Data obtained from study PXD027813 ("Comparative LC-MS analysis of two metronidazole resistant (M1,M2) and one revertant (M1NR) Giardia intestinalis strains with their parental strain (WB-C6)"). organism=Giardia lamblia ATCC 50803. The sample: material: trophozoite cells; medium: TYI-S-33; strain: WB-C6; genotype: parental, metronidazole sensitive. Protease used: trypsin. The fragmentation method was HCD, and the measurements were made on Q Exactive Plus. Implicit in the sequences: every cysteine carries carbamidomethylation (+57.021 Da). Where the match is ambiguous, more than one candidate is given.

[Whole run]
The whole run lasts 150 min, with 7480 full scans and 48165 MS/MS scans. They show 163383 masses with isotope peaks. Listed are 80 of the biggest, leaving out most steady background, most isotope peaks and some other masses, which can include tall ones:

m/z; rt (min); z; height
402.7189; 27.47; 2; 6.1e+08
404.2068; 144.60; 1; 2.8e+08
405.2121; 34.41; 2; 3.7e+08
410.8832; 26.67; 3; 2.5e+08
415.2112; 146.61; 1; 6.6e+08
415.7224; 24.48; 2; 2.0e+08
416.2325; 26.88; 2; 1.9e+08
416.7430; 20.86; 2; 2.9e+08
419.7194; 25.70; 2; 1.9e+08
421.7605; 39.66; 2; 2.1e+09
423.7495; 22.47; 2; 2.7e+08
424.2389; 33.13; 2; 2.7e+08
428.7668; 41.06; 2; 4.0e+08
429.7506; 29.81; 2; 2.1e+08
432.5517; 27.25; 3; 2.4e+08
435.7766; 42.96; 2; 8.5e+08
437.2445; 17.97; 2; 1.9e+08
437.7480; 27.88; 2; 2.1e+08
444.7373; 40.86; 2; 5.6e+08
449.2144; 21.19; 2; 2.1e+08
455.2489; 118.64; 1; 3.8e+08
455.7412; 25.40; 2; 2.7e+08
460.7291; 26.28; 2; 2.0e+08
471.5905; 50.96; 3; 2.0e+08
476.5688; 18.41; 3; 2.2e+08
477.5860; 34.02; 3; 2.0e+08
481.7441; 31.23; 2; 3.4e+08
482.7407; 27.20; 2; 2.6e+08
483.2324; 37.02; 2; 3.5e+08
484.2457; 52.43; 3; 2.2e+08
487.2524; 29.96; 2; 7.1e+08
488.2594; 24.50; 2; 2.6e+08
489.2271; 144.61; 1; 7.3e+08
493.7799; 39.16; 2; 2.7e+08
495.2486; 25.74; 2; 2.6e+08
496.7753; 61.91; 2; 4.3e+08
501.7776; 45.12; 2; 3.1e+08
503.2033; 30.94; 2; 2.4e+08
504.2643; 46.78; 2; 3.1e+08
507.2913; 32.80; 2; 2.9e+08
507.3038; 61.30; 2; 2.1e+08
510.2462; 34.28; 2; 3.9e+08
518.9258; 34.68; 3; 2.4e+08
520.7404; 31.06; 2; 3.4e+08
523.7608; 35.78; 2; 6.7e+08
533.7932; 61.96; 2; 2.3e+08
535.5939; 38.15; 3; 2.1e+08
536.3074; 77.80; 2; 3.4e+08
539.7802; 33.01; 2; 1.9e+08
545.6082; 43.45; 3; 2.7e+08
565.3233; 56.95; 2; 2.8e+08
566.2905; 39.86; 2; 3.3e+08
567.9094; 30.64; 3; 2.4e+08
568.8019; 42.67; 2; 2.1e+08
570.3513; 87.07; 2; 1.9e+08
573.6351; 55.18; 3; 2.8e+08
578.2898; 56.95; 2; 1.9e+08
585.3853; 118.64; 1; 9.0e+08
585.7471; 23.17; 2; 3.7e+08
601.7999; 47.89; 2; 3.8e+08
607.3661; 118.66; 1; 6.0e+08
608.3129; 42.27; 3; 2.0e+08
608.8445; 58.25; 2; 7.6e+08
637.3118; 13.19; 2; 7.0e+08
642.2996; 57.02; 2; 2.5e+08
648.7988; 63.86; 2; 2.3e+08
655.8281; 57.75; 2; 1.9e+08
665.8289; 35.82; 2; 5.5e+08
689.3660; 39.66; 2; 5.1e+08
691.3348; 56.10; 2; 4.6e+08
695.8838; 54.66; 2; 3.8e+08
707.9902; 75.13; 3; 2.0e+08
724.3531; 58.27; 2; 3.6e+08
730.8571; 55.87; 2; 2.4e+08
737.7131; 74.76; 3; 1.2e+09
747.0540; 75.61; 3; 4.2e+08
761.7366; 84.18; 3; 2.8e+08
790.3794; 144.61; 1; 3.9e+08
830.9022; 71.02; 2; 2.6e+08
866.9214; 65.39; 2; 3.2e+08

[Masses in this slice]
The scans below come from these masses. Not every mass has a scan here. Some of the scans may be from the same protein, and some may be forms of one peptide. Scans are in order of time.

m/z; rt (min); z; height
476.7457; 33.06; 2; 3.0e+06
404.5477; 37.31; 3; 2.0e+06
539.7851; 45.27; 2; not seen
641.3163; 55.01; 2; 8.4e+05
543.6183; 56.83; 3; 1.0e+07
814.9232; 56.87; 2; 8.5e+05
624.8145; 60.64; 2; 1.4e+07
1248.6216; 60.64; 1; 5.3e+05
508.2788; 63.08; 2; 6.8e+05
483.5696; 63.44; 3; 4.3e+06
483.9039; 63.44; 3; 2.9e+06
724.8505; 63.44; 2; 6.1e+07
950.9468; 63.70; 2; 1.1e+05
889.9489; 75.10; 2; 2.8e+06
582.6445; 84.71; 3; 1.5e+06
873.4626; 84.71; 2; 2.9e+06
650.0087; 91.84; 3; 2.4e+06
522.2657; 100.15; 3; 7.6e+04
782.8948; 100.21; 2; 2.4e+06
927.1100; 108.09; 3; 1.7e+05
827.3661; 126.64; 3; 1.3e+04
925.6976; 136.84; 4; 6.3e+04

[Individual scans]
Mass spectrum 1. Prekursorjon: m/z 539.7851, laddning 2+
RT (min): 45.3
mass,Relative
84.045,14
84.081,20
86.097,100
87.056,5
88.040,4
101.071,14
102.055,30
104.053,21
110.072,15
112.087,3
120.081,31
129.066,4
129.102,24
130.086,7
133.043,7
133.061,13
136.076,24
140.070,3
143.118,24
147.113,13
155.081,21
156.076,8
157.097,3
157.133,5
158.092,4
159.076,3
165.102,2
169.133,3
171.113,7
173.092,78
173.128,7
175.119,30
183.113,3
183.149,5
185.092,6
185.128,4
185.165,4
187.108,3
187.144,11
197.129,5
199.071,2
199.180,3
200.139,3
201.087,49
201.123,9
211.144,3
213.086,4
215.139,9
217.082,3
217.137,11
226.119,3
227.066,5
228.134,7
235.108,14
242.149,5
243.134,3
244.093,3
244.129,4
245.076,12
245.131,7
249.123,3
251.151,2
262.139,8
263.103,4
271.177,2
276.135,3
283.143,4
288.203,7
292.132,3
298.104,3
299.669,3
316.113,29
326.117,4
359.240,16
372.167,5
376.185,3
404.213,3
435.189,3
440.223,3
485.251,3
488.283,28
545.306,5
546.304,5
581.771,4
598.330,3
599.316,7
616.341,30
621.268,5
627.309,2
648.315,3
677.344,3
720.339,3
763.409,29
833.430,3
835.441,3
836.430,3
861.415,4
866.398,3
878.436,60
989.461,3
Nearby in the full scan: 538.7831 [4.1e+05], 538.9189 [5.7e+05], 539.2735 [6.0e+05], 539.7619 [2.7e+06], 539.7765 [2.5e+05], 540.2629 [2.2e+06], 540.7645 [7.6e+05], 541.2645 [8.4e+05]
Candidates, best first: none found

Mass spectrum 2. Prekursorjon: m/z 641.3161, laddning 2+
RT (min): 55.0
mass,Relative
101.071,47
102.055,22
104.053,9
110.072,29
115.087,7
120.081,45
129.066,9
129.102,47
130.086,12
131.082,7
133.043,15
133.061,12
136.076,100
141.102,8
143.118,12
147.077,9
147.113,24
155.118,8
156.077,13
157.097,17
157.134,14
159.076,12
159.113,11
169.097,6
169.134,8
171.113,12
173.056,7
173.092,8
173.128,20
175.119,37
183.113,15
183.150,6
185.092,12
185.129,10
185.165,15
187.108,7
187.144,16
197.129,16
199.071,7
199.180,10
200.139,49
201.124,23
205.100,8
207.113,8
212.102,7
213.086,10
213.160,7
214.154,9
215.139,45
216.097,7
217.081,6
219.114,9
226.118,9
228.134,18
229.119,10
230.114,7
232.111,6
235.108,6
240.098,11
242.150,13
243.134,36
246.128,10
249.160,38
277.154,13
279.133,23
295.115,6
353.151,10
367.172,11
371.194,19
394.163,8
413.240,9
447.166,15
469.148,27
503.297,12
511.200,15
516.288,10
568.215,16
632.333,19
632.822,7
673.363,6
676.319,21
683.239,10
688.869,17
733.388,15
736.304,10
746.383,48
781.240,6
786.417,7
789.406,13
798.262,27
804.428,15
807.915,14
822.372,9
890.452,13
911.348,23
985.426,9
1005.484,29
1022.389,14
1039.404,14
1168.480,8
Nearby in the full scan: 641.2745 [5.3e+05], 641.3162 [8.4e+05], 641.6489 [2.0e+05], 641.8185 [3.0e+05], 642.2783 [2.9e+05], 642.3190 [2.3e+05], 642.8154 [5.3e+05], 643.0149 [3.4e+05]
Candidates, best first: {"LYDTLCNINR": "99%"}
Protein: Uncharacterized protein (GL50803_0096732, A8BMA4)
Assignments: 175.119: y1+ | 516.288: y4+ | 676.319: y5+ | 789.406: y6+ | 890.452: y7+ | 1005.484: y8+ | 277.154: b2+ | 249.160: a2+ | 133.043: immonium C(cam) | 136.076: immonium Y

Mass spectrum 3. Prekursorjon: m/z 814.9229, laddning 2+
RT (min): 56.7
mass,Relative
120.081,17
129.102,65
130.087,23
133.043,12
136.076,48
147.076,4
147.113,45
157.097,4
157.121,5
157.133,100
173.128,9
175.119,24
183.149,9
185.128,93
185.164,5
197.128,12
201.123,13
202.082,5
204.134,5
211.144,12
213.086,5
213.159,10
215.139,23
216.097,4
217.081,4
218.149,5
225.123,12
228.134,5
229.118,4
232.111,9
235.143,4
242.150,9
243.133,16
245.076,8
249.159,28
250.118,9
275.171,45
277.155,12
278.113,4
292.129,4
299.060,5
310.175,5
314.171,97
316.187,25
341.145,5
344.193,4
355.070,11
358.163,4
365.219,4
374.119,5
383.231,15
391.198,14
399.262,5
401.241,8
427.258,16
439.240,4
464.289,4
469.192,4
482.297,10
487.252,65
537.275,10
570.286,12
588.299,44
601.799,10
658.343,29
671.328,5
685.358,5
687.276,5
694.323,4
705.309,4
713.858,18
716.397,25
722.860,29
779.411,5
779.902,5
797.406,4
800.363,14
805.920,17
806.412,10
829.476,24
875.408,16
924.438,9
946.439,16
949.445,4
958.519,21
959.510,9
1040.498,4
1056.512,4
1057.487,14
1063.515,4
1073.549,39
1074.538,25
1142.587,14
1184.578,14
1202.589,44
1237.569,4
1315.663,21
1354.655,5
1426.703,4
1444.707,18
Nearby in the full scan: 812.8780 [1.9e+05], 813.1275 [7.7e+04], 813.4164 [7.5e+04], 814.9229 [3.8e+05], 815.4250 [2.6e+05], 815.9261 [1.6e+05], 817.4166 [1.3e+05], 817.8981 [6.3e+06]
Candidates, best first: {"AIEIEDELKTPDGAK": "99%"}
Protein: Alanine aminotransferase (GL50803_0012150, A8BW60)
Assignments: 147.113: y1+ | 218.149: y2+ | 275.171: y3+ | 487.252: y5+ | 588.299: y6+ | 716.397: y7+ | 829.476: y8+ | 958.519: y9+ | 1073.549: y10+ | 537.275: y10++ | 1202.589: y11+ | 601.799: y11++ | 1315.663: y12+ | 658.343: y12++ | 1444.707: y13+ | 722.860: y13++ | 779.411: y14++ | 185.128: b2+ | 314.171: b3+ | 427.258: b4+ | 671.328: b6+ | 800.363: b7+ | 1142.587: b10+ | 1354.655: b12+ | 129.102: y1-H2O+ | 130.087: y1-NH3+ | 201.123: y2-NH3+ | 570.286: y6-H2O+ | 1056.512: y10-NH3+ | 1184.578: y11-H2O+ | 1426.703: y13-H2O+ | 713.858: y13-H2O++ | 157.133: a2+ | 399.262: a4+ | 805.920: prec-H2O++ | 806.412: prec-NH3++ | 213.086: int. PD | 215.139: int. IE-CO | 217.081: int. ED-CO | 225.123: int. IE-H2O | 243.133: int. IE | 245.076: int. ED | 341.145: int. PDGA | 358.163: int. IED | 374.119: int. EDE

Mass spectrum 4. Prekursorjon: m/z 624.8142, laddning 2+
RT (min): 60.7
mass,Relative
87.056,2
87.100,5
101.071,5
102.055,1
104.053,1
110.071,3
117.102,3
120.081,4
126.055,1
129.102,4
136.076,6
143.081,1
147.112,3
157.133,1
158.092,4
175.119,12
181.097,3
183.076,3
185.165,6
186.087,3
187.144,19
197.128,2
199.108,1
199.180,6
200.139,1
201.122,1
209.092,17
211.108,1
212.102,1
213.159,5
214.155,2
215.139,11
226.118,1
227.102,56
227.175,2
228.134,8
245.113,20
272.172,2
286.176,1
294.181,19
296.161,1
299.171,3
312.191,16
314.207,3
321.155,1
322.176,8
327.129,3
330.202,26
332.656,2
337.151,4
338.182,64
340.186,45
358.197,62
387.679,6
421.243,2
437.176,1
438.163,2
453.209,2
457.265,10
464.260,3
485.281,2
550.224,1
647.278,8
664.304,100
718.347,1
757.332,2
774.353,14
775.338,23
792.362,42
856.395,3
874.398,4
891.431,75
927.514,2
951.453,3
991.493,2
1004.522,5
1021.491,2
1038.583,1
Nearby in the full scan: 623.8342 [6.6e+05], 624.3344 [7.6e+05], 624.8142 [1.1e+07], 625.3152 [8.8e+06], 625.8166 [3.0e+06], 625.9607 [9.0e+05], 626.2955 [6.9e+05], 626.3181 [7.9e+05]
Candidates, best first: {"(+42.01)-TTIVQPNDYR": "99%"}
Protein: Ribosomal protein S18 (GL50803_0015551, A8BZ58)
Assignments: 175.119: y1+ | 338.182: y2+ | 453.209: y3+ | 664.304: y5+ | 332.656: y5++ | 792.362: y6+ | 891.431: y7+ | 1004.522: y8+ | 245.113: b2+ | 358.197: b3+ | 457.265: b4+ | 158.092: y1-NH3+ | 321.155: y2-NH3+ | 550.224: y4-NH3+ | 647.278: y5-NH3+ | 774.353: y6-H2O+ | 775.338: y6-NH3+ | 387.679: y6-H2O++ | 874.398: y7-NH3+ | 227.102: b2-H2O+ | 340.186: b3-H2O+ | 330.202: a3+ | 185.165: int. IV-CO | 187.144: int. TI-CO | 197.128: int. TI-H2O | 200.139: int. VQ-CO | 212.102: int. PN | 213.159: int. IV | 215.139: int. TI | 226.118: int. QP | 228.134: int. VQ | 314.207: int. TIV | 327.129: int. PND | 87.056: immonium N | 101.071: immonium Q | 136.076: immonium Y

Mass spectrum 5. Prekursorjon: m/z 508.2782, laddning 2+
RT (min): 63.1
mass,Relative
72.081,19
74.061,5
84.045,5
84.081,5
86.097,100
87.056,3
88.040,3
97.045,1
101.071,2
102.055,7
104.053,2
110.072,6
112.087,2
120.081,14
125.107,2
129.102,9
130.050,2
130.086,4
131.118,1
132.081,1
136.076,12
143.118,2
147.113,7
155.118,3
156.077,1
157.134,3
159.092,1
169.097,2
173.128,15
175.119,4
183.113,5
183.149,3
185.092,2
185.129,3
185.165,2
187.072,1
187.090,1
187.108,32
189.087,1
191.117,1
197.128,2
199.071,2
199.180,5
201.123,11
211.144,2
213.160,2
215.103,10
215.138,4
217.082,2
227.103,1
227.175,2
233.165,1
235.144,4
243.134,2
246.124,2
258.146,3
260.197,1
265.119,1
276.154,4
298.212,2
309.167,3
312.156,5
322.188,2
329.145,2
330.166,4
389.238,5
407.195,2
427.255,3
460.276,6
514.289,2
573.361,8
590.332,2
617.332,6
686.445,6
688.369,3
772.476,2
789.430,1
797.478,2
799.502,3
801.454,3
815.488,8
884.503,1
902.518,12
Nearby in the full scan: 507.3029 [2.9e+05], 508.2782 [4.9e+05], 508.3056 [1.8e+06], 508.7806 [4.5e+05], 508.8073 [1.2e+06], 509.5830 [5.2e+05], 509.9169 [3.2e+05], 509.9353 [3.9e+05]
Candidates, best first: {"DVLAPIMEK": "99%"}
Protein: non-specific serine/threonine protein kinase (GL50803_0014436, A0A644F1U9)
Assignments: 147.113: y1+ | 276.154: y2+ | 407.195: y3+ | 617.332: y5+ | 309.167: y5++ | 688.369: y6+ | 801.454: y7+ | 215.103: b2+ | 129.102: y1-H2O+ | 130.086: y1-NH3+ | 258.146: y2-H2O+ | 88.040: a1+ | 187.108: a2+ | 157.134: int. LA-CO | 169.097: int. AP | 183.149: int. PI-CO | 185.129: int. LA | 185.165: int. VL-CO | 211.144: int. PI | 213.160: int. VL | 72.081: immonium V | 84.045: immonium E-H2O | 84.081: immonium K-NH3 | 86.097: immonium L/I | 102.055: immonium E | 104.053: immonium M
Likely also present: LSEILALEK, charge 2, m/z 508.31; its peaks: 201.123: b2+ | 330.166: b3+ | 389.238: y3+ | 460.276: y4+ | 573.361: y5+ | 686.445: y6+ | 815.488: y7+ | 902.518: y8+

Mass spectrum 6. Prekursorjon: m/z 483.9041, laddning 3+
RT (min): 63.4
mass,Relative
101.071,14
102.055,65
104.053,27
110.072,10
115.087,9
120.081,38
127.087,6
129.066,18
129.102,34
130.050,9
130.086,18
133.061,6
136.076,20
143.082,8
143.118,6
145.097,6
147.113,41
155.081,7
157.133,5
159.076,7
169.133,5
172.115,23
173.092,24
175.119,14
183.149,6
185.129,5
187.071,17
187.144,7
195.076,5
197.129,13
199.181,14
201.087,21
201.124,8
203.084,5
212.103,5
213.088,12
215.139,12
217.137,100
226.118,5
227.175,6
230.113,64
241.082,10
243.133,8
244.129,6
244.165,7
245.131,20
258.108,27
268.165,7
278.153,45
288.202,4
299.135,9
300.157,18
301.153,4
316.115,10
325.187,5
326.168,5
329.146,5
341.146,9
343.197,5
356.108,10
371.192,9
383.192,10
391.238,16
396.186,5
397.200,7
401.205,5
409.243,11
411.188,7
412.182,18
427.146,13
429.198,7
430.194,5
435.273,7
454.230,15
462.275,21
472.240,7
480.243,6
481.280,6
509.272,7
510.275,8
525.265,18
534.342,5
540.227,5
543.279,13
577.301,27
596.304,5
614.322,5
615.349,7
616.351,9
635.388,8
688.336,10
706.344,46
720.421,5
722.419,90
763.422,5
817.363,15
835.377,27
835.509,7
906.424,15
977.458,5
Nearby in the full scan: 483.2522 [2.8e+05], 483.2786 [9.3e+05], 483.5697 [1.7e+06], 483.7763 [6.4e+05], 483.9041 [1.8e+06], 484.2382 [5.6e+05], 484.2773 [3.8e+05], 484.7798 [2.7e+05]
Candidates, best first: {"AGELTAAEEDALMK picked at isotope +1": "99%"}
Protein: Ribosomal protein S18 (GL50803_0015551, A8BZ58)
Assignments: 147.113: y1+ | 278.153: y2+ | 391.238: y3+ | 462.275: y4+ | 577.301: y5+ | 706.344: y6+ | 906.424: y8+ | 977.458: y9+ | 596.304: y11++ | 129.066: b2+ | 258.108: b3+ | 371.192: b4+ | 472.240: b5+ | 543.279: b6+ | 129.102: y1-H2O+ | 130.086: y1-NH3+ | 688.336: y6-H2O+ | 454.230: b5-H2O+ | 525.265: b6-H2O+ | 101.071: a2+ | 230.113: a3+ | 343.197: a4+ | 226.118: int. TAA-H2O | 244.129: int. TAA | 300.157: int. GEL | 316.115: int. EDA | 401.205: int. GELT | 429.198: int. EDAL | 102.055: immonium E | 104.053: immonium M

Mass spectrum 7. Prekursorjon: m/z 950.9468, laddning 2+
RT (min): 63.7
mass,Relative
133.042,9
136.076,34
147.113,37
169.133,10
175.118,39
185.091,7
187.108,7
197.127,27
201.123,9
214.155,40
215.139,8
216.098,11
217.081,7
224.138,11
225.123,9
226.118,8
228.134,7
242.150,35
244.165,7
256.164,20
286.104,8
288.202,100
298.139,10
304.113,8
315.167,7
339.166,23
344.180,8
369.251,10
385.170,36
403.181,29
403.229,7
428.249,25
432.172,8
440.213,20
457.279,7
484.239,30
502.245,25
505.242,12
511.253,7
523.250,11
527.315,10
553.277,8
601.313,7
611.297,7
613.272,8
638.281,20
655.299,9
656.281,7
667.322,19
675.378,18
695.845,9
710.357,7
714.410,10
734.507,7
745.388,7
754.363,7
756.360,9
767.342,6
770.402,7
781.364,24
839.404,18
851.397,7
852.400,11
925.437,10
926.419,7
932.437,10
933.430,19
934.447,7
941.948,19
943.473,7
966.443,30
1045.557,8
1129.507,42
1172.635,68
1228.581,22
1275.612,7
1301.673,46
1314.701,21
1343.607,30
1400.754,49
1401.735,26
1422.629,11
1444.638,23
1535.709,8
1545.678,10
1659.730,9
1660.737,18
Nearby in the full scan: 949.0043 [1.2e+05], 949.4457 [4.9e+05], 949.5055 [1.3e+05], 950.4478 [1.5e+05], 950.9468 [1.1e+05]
Candidates, best first: {"QLNTTDVYNANNCFVK": "99%"}
Protein: Uncharacterized protein (GL50803_0096732, A8BMA4)
Assignments: 147.113: y1+ | 553.277: y4+ | 667.322: y5+ | 781.364: y6+ | 852.400: y7+ | 966.443: y8+ | 1129.507: y9+ | 1228.581: y10+ | 1343.607: y11+ | 1444.638: y12+ | 1545.678: y13+ | 1659.730: y14+ | 242.150: b2+ | 224.138: b2-H2O+ | 225.123: b2-NH3+ | 339.166: b3-NH3+ | 440.213: b4-NH3+ | 655.299: b6-H2O+ | 656.281: b6-NH3+ | 754.363: b7-H2O+ | 214.155: a2+ | 941.948: prec-H2O++ | 432.172: int. NTTD | 133.042: immonium C(cam) | 136.076: immonium Y | 1660.737: y14+ M+1

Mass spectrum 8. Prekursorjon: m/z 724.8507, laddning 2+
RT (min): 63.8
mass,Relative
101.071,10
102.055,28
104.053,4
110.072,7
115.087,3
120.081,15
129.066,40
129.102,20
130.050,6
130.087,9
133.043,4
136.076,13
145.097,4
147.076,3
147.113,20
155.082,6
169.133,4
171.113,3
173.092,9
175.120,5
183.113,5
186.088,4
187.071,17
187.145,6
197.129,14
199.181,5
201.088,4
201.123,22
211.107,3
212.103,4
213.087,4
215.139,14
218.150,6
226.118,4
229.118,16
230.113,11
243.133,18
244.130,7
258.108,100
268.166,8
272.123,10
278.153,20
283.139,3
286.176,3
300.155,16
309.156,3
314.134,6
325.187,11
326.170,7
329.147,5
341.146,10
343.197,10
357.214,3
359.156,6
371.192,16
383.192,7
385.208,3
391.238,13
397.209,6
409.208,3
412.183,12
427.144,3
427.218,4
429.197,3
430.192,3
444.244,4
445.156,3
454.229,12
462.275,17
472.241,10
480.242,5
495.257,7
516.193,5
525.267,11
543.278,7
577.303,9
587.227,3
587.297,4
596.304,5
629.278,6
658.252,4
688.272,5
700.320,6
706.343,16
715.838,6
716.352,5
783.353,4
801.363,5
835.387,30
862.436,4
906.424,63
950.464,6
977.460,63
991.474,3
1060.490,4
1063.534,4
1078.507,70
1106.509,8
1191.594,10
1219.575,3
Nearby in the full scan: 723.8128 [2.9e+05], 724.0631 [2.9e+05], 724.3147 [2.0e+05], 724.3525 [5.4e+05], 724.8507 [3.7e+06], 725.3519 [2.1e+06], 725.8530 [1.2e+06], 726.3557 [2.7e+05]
Candidates, best first: {"AGELTAAEEDALMK": "99%"}
Protein: Ribosomal protein S18 (GL50803_0015551, A8BZ58)
Assignments: 147.113: y1+ | 278.153: y2+ | 391.238: y3+ | 462.275: y4+ | 577.303: y5+ | 706.343: y6+ | 835.387: y7+ | 906.424: y8+ | 977.460: y9+ | 1078.507: y10+ | 1191.594: y11+ | 596.304: y11++ | 129.066: b2+ | 258.108: b3+ | 371.192: b4+ | 472.241: b5+ | 543.278: b6+ | 129.102: y1-H2O+ | 130.087: y1-NH3+ | 1060.490: y10-H2O+ | 587.297: y11-H2O++ | 454.229: b5-H2O+ | 525.267: b6-H2O+ | 101.071: a2+ | 230.113: a3+ | 343.197: a4+ | 444.244: a5+ | 145.097: int. TA-CO | 155.082: int. TA-H2O | 173.092: int. TA | 187.071: int. GE | 187.145: int. LT-CO | 197.129: int. LT-H2O | 201.088: int. AE | 215.139: int. LT | 226.118: int. TAA-H2O | 243.133: int. EL | 244.130: int. TAA | 268.166: int. LTA-H2O | 272.123: int. AAE | 286.176: int. LTA | 300.155: int. GEL | 357.214: int. LTAA | 429.197: int. EDAL | 445.156: int. AEED | 102.055: immonium E | 104.053: immonium M

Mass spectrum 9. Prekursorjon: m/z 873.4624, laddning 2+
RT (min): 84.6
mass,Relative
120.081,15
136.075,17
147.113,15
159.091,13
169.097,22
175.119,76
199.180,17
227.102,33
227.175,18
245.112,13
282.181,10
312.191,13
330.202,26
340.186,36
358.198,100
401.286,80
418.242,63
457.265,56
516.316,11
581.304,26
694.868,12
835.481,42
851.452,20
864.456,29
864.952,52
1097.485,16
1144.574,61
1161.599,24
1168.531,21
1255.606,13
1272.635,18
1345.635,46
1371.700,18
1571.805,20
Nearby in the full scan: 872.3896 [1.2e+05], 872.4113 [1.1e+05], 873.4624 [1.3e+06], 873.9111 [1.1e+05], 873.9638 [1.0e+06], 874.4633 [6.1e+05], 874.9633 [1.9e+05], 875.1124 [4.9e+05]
Compared with scan 4, the neutral mass is about 497.30 Da heavier. Shared peaks include scan 4's b2+, b3+, b4+ and y1+. Shifted by that mass, divided by the ion's charge: that scan's y2+ to 835.481 (y6+ here), y5+ to 1161.599 (y9+ here), y5++ to 581.304 (y9++ here).
Candidates, best first: {"(+42.01)-TTIVQPNDYRDLLR": "99%"}
Protein: Ribosomal protein S18 (GL50803_0015551, A8BZ58)
Assignments: 175.119: y1+ | 401.286: y3+ | 516.316: y4+ | 835.481: y6+ | 1161.599: y9+ | 581.304: y9++ | 694.868: y11++ | 245.112: b2+ | 358.198: b3+ | 457.265: b4+ | 1345.635: b11+ | 1571.805: b13+ | 1144.574: y9-NH3+ | 1272.635: y10-NH3+ | 1371.700: y11-NH3+ | 227.102: b2-H2O+ | 340.186: b3-H2O+ | 330.202: a3+ | 864.456: prec-H2O++ | 864.952: prec-NH3++ | 199.180: int. LL-CO | 227.175: int. LL | 136.075: immonium Y

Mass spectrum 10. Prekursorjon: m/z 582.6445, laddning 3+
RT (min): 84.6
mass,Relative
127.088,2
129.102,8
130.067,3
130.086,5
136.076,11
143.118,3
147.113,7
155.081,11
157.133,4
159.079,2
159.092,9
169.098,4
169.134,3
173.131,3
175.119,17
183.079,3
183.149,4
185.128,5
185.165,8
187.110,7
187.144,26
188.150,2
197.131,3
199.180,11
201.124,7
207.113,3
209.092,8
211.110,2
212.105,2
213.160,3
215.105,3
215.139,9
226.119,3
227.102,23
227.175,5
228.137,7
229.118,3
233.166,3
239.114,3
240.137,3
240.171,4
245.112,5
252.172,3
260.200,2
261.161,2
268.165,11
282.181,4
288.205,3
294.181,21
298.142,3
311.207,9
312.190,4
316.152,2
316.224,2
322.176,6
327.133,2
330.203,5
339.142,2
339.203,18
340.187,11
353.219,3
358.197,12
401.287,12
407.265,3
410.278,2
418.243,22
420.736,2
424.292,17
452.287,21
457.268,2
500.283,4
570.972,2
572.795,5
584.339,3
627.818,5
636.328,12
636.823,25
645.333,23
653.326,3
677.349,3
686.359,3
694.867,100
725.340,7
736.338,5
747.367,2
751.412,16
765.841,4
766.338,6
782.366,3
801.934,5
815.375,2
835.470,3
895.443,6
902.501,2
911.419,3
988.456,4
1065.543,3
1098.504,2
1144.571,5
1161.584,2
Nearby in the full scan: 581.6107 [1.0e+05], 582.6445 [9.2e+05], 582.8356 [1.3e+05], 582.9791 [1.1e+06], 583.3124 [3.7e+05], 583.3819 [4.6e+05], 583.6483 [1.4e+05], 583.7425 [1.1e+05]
Same neutral mass as scan 9, at another charge and at about the same time. Shared peaks include scan 9's b2+, b3+, b4+, y1+, y3+ and y11++.
Candidates, best first: {"(+42.01)-TTIVQPNDYRDLLR": "99%"}
Protein: Ribosomal protein S18 (GL50803_0015551, A8BZ58)
Assignments: 175.119: y1+ | 288.205: y2+ | 401.287: y3+ | 418.243: y6++ | 645.333: y10++ | 694.867: y11++ | 751.412: y12++ | 801.934: y13++ | 245.112: b2+ | 358.197: b3+ | 457.268: b4+ | 1144.571: y9-NH3+ | 572.795: y9-NH3++ | 636.328: y10-H2O++ | 636.823: y10-NH3++ | 686.359: y11-NH3++ | 227.102: b2-H2O+ | 340.187: b3-H2O+ | 330.203: a3+ | 185.165: int. IV-CO | 187.144: int. TI-CO | 199.180: int. LL-CO | 201.124: int. DL-CO | 213.160: int. IV | 215.139: int. TI | 226.119: int. QP | 227.175: int. LL | 229.118: int. DL | 136.076: immonium Y | 188.150: int. TI-CO M+1

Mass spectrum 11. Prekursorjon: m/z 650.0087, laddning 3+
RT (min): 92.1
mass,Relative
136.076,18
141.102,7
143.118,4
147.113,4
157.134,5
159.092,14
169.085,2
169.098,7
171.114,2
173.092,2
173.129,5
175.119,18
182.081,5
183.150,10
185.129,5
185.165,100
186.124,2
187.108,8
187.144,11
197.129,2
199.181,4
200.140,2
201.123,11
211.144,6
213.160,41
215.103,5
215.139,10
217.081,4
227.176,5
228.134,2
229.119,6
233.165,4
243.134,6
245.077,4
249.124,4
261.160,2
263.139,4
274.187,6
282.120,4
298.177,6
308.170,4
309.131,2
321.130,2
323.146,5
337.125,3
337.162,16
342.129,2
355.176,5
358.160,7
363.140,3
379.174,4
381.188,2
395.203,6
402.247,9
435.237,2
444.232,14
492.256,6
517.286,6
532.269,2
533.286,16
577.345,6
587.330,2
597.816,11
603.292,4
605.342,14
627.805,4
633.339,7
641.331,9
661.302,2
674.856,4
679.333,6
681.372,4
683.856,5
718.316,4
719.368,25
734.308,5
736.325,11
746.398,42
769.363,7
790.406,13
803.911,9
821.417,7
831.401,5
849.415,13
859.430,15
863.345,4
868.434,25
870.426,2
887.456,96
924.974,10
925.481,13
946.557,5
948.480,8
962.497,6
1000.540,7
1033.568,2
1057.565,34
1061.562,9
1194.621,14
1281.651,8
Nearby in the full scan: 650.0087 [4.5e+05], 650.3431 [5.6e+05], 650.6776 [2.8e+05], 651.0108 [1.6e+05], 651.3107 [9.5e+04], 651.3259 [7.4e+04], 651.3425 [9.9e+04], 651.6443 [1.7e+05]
Candidates, best first: {"VLEDPLSHGIPAWMLNR": "99%"}
Protein: Ribosomal protein S18 (GL50803_0015551, A8BZ58)
Assignments: 175.119: y1+ | 402.247: y3+ | 533.286: y4+ | 719.368: y5+ | 790.406: y6+ | 887.456: y7+ | 444.232: y7++ | 1000.540: y8+ | 1057.565: y9+ | 1194.621: y10+ | 597.816: y10++ | 1281.651: y11+ | 641.331: y11++ | 746.398: y13++ | 803.911: y14++ | 868.434: y15++ | 924.974: y16++ | 213.160: b2+ | 948.480: b9+ | 1061.562: b10+ | 870.426: y7-NH3+ | 492.256: y8-NH3++ | 859.430: y15-H2O++ | 185.165: a2+ | 1033.568: a10+ | 141.102: int. PA-CO | 143.118: int. GI-CO | 169.098: int. PA | 171.114: int. GI | 173.129: int. LS-CO | 183.150: int. PL-CO | 200.140: int. LN-CO | 201.123: int. LS | 211.144: int. PL | 215.139: int. LE-CO | 217.081: int. ED-CO | 228.134: int. LN | 243.134: int. LE | 245.077: int. ED | 282.120: int. SHG | 298.177: int. PLS | 308.170: int. HGI | 342.129: int. EDP | 355.176: int. PAW | 358.160: int. LED | 395.203: int. LSHG | 435.237: int. PLSH | 605.342: int. PLSHGI | 159.092: immonium W | 925.481: y16++ M+1

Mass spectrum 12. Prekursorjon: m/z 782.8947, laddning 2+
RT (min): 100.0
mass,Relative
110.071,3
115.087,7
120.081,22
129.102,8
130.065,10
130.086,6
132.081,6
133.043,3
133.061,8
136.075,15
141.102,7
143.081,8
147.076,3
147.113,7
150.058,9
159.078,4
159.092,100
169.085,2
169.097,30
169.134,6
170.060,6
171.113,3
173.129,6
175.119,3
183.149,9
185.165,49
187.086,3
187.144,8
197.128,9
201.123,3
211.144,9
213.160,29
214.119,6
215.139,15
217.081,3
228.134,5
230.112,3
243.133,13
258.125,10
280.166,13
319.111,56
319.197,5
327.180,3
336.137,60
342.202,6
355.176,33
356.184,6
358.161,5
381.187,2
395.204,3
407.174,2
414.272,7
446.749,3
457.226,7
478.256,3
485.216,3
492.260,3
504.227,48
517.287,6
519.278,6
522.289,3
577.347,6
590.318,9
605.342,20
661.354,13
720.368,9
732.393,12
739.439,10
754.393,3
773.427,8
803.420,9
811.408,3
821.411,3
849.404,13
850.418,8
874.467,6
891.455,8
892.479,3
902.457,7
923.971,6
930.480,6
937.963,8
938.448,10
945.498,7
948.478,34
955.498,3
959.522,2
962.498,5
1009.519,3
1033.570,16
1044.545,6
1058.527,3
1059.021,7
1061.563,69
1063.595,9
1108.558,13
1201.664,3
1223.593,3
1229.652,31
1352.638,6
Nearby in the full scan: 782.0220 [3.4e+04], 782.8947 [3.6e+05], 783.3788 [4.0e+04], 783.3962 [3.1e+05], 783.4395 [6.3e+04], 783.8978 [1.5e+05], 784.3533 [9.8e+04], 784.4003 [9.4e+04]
Relative to scan 11, the neutral mass is about 383.23 Da lighter. Shared peaks include scan 11's b2+, b9+ and b10+. Shifted by that mass: that scan's y4+ to 150.058 (y1+ here), y5+ to 336.137 (y2+ here), y6+ to 407.174 (y3+ here), y7+ to 504.227 (y4+ here).
Candidates, best first: {"VLEDPLSHGIPAWM": "99%"}
Protein: Ribosomal protein S18 (GL50803_0015551, A8BZ58)
Assignments: 150.058: y1+ | 336.137: y2+ | 407.174: y3+ | 504.227: y4+ | 1108.558: y10+ | 1223.593: y11+ | 1352.638: y12+ | 213.160: b2+ | 342.202: b3+ | 457.226: b4+ | 754.393: b7+ | 891.455: b8+ | 948.478: b9+ | 1061.563: b10+ | 1229.652: b12+ | 185.165: a2+ | 1033.570: a10+ | 1201.664: a12+ | 141.102: int. PA-CO | 169.097: int. PA | 171.113: int. GI | 173.129: int. LS-CO | 183.149: int. PL-CO | 201.123: int. LS | 211.144: int. PL | 215.139: int. LE-CO | 243.133: int. LE | 258.125: int. AW | 355.176: int. PAW | 358.161: int. LED | 395.204: int. LSHG | 605.342: int. PLSHGI | 110.071: immonium H | 159.092: immonium W

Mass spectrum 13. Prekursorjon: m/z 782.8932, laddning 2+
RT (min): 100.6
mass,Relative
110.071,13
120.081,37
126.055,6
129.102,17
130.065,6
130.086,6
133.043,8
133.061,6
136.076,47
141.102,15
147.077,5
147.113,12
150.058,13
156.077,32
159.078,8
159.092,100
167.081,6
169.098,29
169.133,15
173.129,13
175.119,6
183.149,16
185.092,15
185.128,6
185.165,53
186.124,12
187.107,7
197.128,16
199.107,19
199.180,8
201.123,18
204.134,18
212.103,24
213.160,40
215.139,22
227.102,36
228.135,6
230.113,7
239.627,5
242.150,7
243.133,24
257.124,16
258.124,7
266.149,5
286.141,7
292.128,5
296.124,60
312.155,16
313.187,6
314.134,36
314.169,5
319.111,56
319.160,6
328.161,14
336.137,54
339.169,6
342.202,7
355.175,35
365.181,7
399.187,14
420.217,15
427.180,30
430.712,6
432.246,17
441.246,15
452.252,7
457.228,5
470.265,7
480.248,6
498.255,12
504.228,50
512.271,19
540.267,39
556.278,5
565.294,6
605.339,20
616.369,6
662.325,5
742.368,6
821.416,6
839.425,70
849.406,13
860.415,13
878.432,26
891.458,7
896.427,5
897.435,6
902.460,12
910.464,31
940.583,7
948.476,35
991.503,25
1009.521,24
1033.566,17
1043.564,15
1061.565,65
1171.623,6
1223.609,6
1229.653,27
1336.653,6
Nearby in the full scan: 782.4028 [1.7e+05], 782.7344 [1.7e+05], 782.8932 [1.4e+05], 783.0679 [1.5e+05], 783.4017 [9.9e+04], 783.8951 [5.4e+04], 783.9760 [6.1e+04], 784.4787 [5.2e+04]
Same precursor as scan 12. The peaks in common include that scan's b4+, b8+, b9+, b10+, b12+, y1+, y2+ and y4+.
Candidates, best first: {"VLEDPLSHGIPAWM": "99%"}
Protein: Ribosomal protein S18 (GL50803_0015551, A8BZ58)
Assignments: 150.058: y1+ | 336.137: y2+ | 504.228: y4+ | 213.160: b2+ | 342.202: b3+ | 457.228: b4+ | 891.458: b8+ | 948.476: b9+ | 1061.565: b10+ | 1229.653: b12+ | 185.165: a2+ | 1033.566: a10+ | 355.175: int. PAW | 605.339: int. PLSHGI | 110.071: immonium H | 159.092: immonium W

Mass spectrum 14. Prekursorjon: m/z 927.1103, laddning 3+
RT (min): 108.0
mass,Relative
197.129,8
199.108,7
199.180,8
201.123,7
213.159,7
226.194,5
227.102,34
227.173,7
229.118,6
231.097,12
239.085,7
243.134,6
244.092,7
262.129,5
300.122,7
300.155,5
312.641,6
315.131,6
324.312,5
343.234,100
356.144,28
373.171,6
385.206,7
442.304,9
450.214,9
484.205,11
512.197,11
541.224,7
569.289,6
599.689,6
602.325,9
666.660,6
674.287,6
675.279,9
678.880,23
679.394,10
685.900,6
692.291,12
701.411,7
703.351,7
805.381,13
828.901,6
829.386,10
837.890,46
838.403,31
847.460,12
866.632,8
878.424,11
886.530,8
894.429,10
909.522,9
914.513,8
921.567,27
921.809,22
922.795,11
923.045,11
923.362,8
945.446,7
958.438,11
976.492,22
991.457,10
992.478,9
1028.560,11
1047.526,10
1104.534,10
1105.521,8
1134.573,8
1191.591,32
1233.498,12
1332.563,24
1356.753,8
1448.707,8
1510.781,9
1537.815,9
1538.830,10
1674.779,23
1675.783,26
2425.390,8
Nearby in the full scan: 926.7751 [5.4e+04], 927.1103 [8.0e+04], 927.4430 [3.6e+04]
Candidates, best first: {"QDDLGYIWLPEEQGSAEEEFVPVK picked at isotope +1": "99%"}
Protein: non-specific serine/threonine protein kinase (GL50803_0014436, A0A644F1U9)
Assignments: 343.234: y3+ | 442.304: y4+ | 847.460: y7+ | 976.492: y8+ | 1047.526: y9+ | 1134.573: y10+ | 1191.591: y11+ | 1448.707: y13+ | 1674.779: y15+ | 837.890: y15++ | 894.429: y16++ | 244.092: b2+ | 692.291: b6+ | 805.381: b7+ | 991.457: b8+ | 1104.534: b9+ | 828.901: y15-H2O++ | 829.386: y15-NH3++ | 512.197: b5-NH3+ | 674.287: b6-H2O+ | 315.131: int. EQG | 356.144: int. PEE | 484.205: int. PEEQ | 541.224: int. PEEQG | 1675.783: y15+ M+1

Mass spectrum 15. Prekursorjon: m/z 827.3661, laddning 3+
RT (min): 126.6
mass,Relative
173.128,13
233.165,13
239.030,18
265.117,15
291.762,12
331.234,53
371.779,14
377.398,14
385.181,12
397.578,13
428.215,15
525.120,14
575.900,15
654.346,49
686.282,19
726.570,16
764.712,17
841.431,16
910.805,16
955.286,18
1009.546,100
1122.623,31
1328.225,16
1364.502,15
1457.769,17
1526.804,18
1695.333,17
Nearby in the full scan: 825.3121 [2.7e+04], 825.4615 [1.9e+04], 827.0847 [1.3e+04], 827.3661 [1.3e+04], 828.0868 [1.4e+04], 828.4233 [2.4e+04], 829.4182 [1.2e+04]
Candidates, best first: unidentified

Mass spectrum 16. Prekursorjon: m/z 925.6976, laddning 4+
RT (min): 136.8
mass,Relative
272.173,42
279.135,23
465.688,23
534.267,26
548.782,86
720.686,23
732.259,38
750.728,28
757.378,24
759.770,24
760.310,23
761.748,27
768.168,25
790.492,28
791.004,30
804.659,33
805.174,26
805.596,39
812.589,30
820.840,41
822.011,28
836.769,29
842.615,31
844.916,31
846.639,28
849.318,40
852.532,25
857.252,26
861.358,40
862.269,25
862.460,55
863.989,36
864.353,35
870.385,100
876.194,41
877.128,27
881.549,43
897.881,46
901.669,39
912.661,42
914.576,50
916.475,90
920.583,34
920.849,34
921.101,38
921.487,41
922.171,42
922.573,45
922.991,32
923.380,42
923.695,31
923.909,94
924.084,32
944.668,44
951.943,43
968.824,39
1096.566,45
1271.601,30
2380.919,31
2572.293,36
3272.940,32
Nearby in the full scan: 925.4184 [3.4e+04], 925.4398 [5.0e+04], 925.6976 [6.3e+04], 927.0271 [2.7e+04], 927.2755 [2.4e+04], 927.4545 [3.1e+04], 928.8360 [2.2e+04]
Candidates, best first: not identified

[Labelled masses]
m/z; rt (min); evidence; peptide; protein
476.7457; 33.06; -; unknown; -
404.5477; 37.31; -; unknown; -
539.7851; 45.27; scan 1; unknown; -
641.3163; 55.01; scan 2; LYDTLCNINR; Uncharacterized protein (A8BMA4)
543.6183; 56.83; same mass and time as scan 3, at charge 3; AIEIEDELKTPDGAK; Alanine aminotransferase (A8BW60)
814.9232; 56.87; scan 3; AIEIEDELKTPDGAK; Alanine aminotransferase (A8BW60)
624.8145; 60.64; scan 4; (+42.01)-TTIVQPNDYR; Ribosomal protein S18 (A8BZ58)
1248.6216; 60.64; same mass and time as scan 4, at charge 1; (+42.01)-TTIVQPNDYR; Ribosomal protein S18 (A8BZ58)
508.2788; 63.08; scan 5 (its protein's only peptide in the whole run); DVLAPIMEK; non-specific serine/threonine protein kinase (A0A644F1U9) (rests on one peptide)
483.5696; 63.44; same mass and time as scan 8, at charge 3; AGELTAAEEDALMK; Ribosomal protein S18 (A8BZ58)
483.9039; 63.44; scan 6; AGELTAAEEDALMK picked at isotope +1; Ribosomal protein S18 (A8BZ58)
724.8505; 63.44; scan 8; AGELTAAEEDALMK; Ribosomal protein S18 (A8BZ58)
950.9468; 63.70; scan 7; QLNTTDVYNANNCFVK; Uncharacterized protein (A8BMA4)
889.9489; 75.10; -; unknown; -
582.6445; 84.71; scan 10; (+42.01)-TTIVQPNDYRDLLR; Ribosomal protein S18 (A8BZ58)
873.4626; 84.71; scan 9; (+42.01)-TTIVQPNDYRDLLR; Ribosomal protein S18 (A8BZ58)
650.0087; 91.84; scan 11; VLEDPLSHGIPAWMLNR; Ribosomal protein S18 (A8BZ58)
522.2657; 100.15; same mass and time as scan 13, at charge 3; VLEDPLSHGIPAWM; Ribosomal protein S18 (A8BZ58)
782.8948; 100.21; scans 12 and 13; VLEDPLSHGIPAWM; Ribosomal protein S18 (A8BZ58)
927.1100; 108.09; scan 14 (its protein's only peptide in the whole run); QDDLGYIWLPEEQGSAEEEFVPVK picked at isotope +1; non-specific serine/threonine protein kinase (A0A644F1U9) (rests on one peptide)
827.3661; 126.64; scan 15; unknown; -
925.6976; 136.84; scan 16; unknown; -

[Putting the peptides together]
- Scans 2 and 7: 2 peptides of Uncharacterized protein (GL50803_0096732, A8BMA4). These scans cover residues 1584-1593 and 3095-3110 of its 3417 residues.
- Scans 4, 6, 8, 9, 10, 11, 12 and 13: 5 peptides of Ribosomal protein S18 (GL50803_0015551, A8BZ58). These scans cover residues 2-15 and 57-87 of its 154 residues.
- Scans 5 and 14: 2 peptides of non-specific serine/threonine protein kinase (GL50803_0014436, A0A644F1U9). These scans cover residues 332-340 and 363-386 of its 729 residues.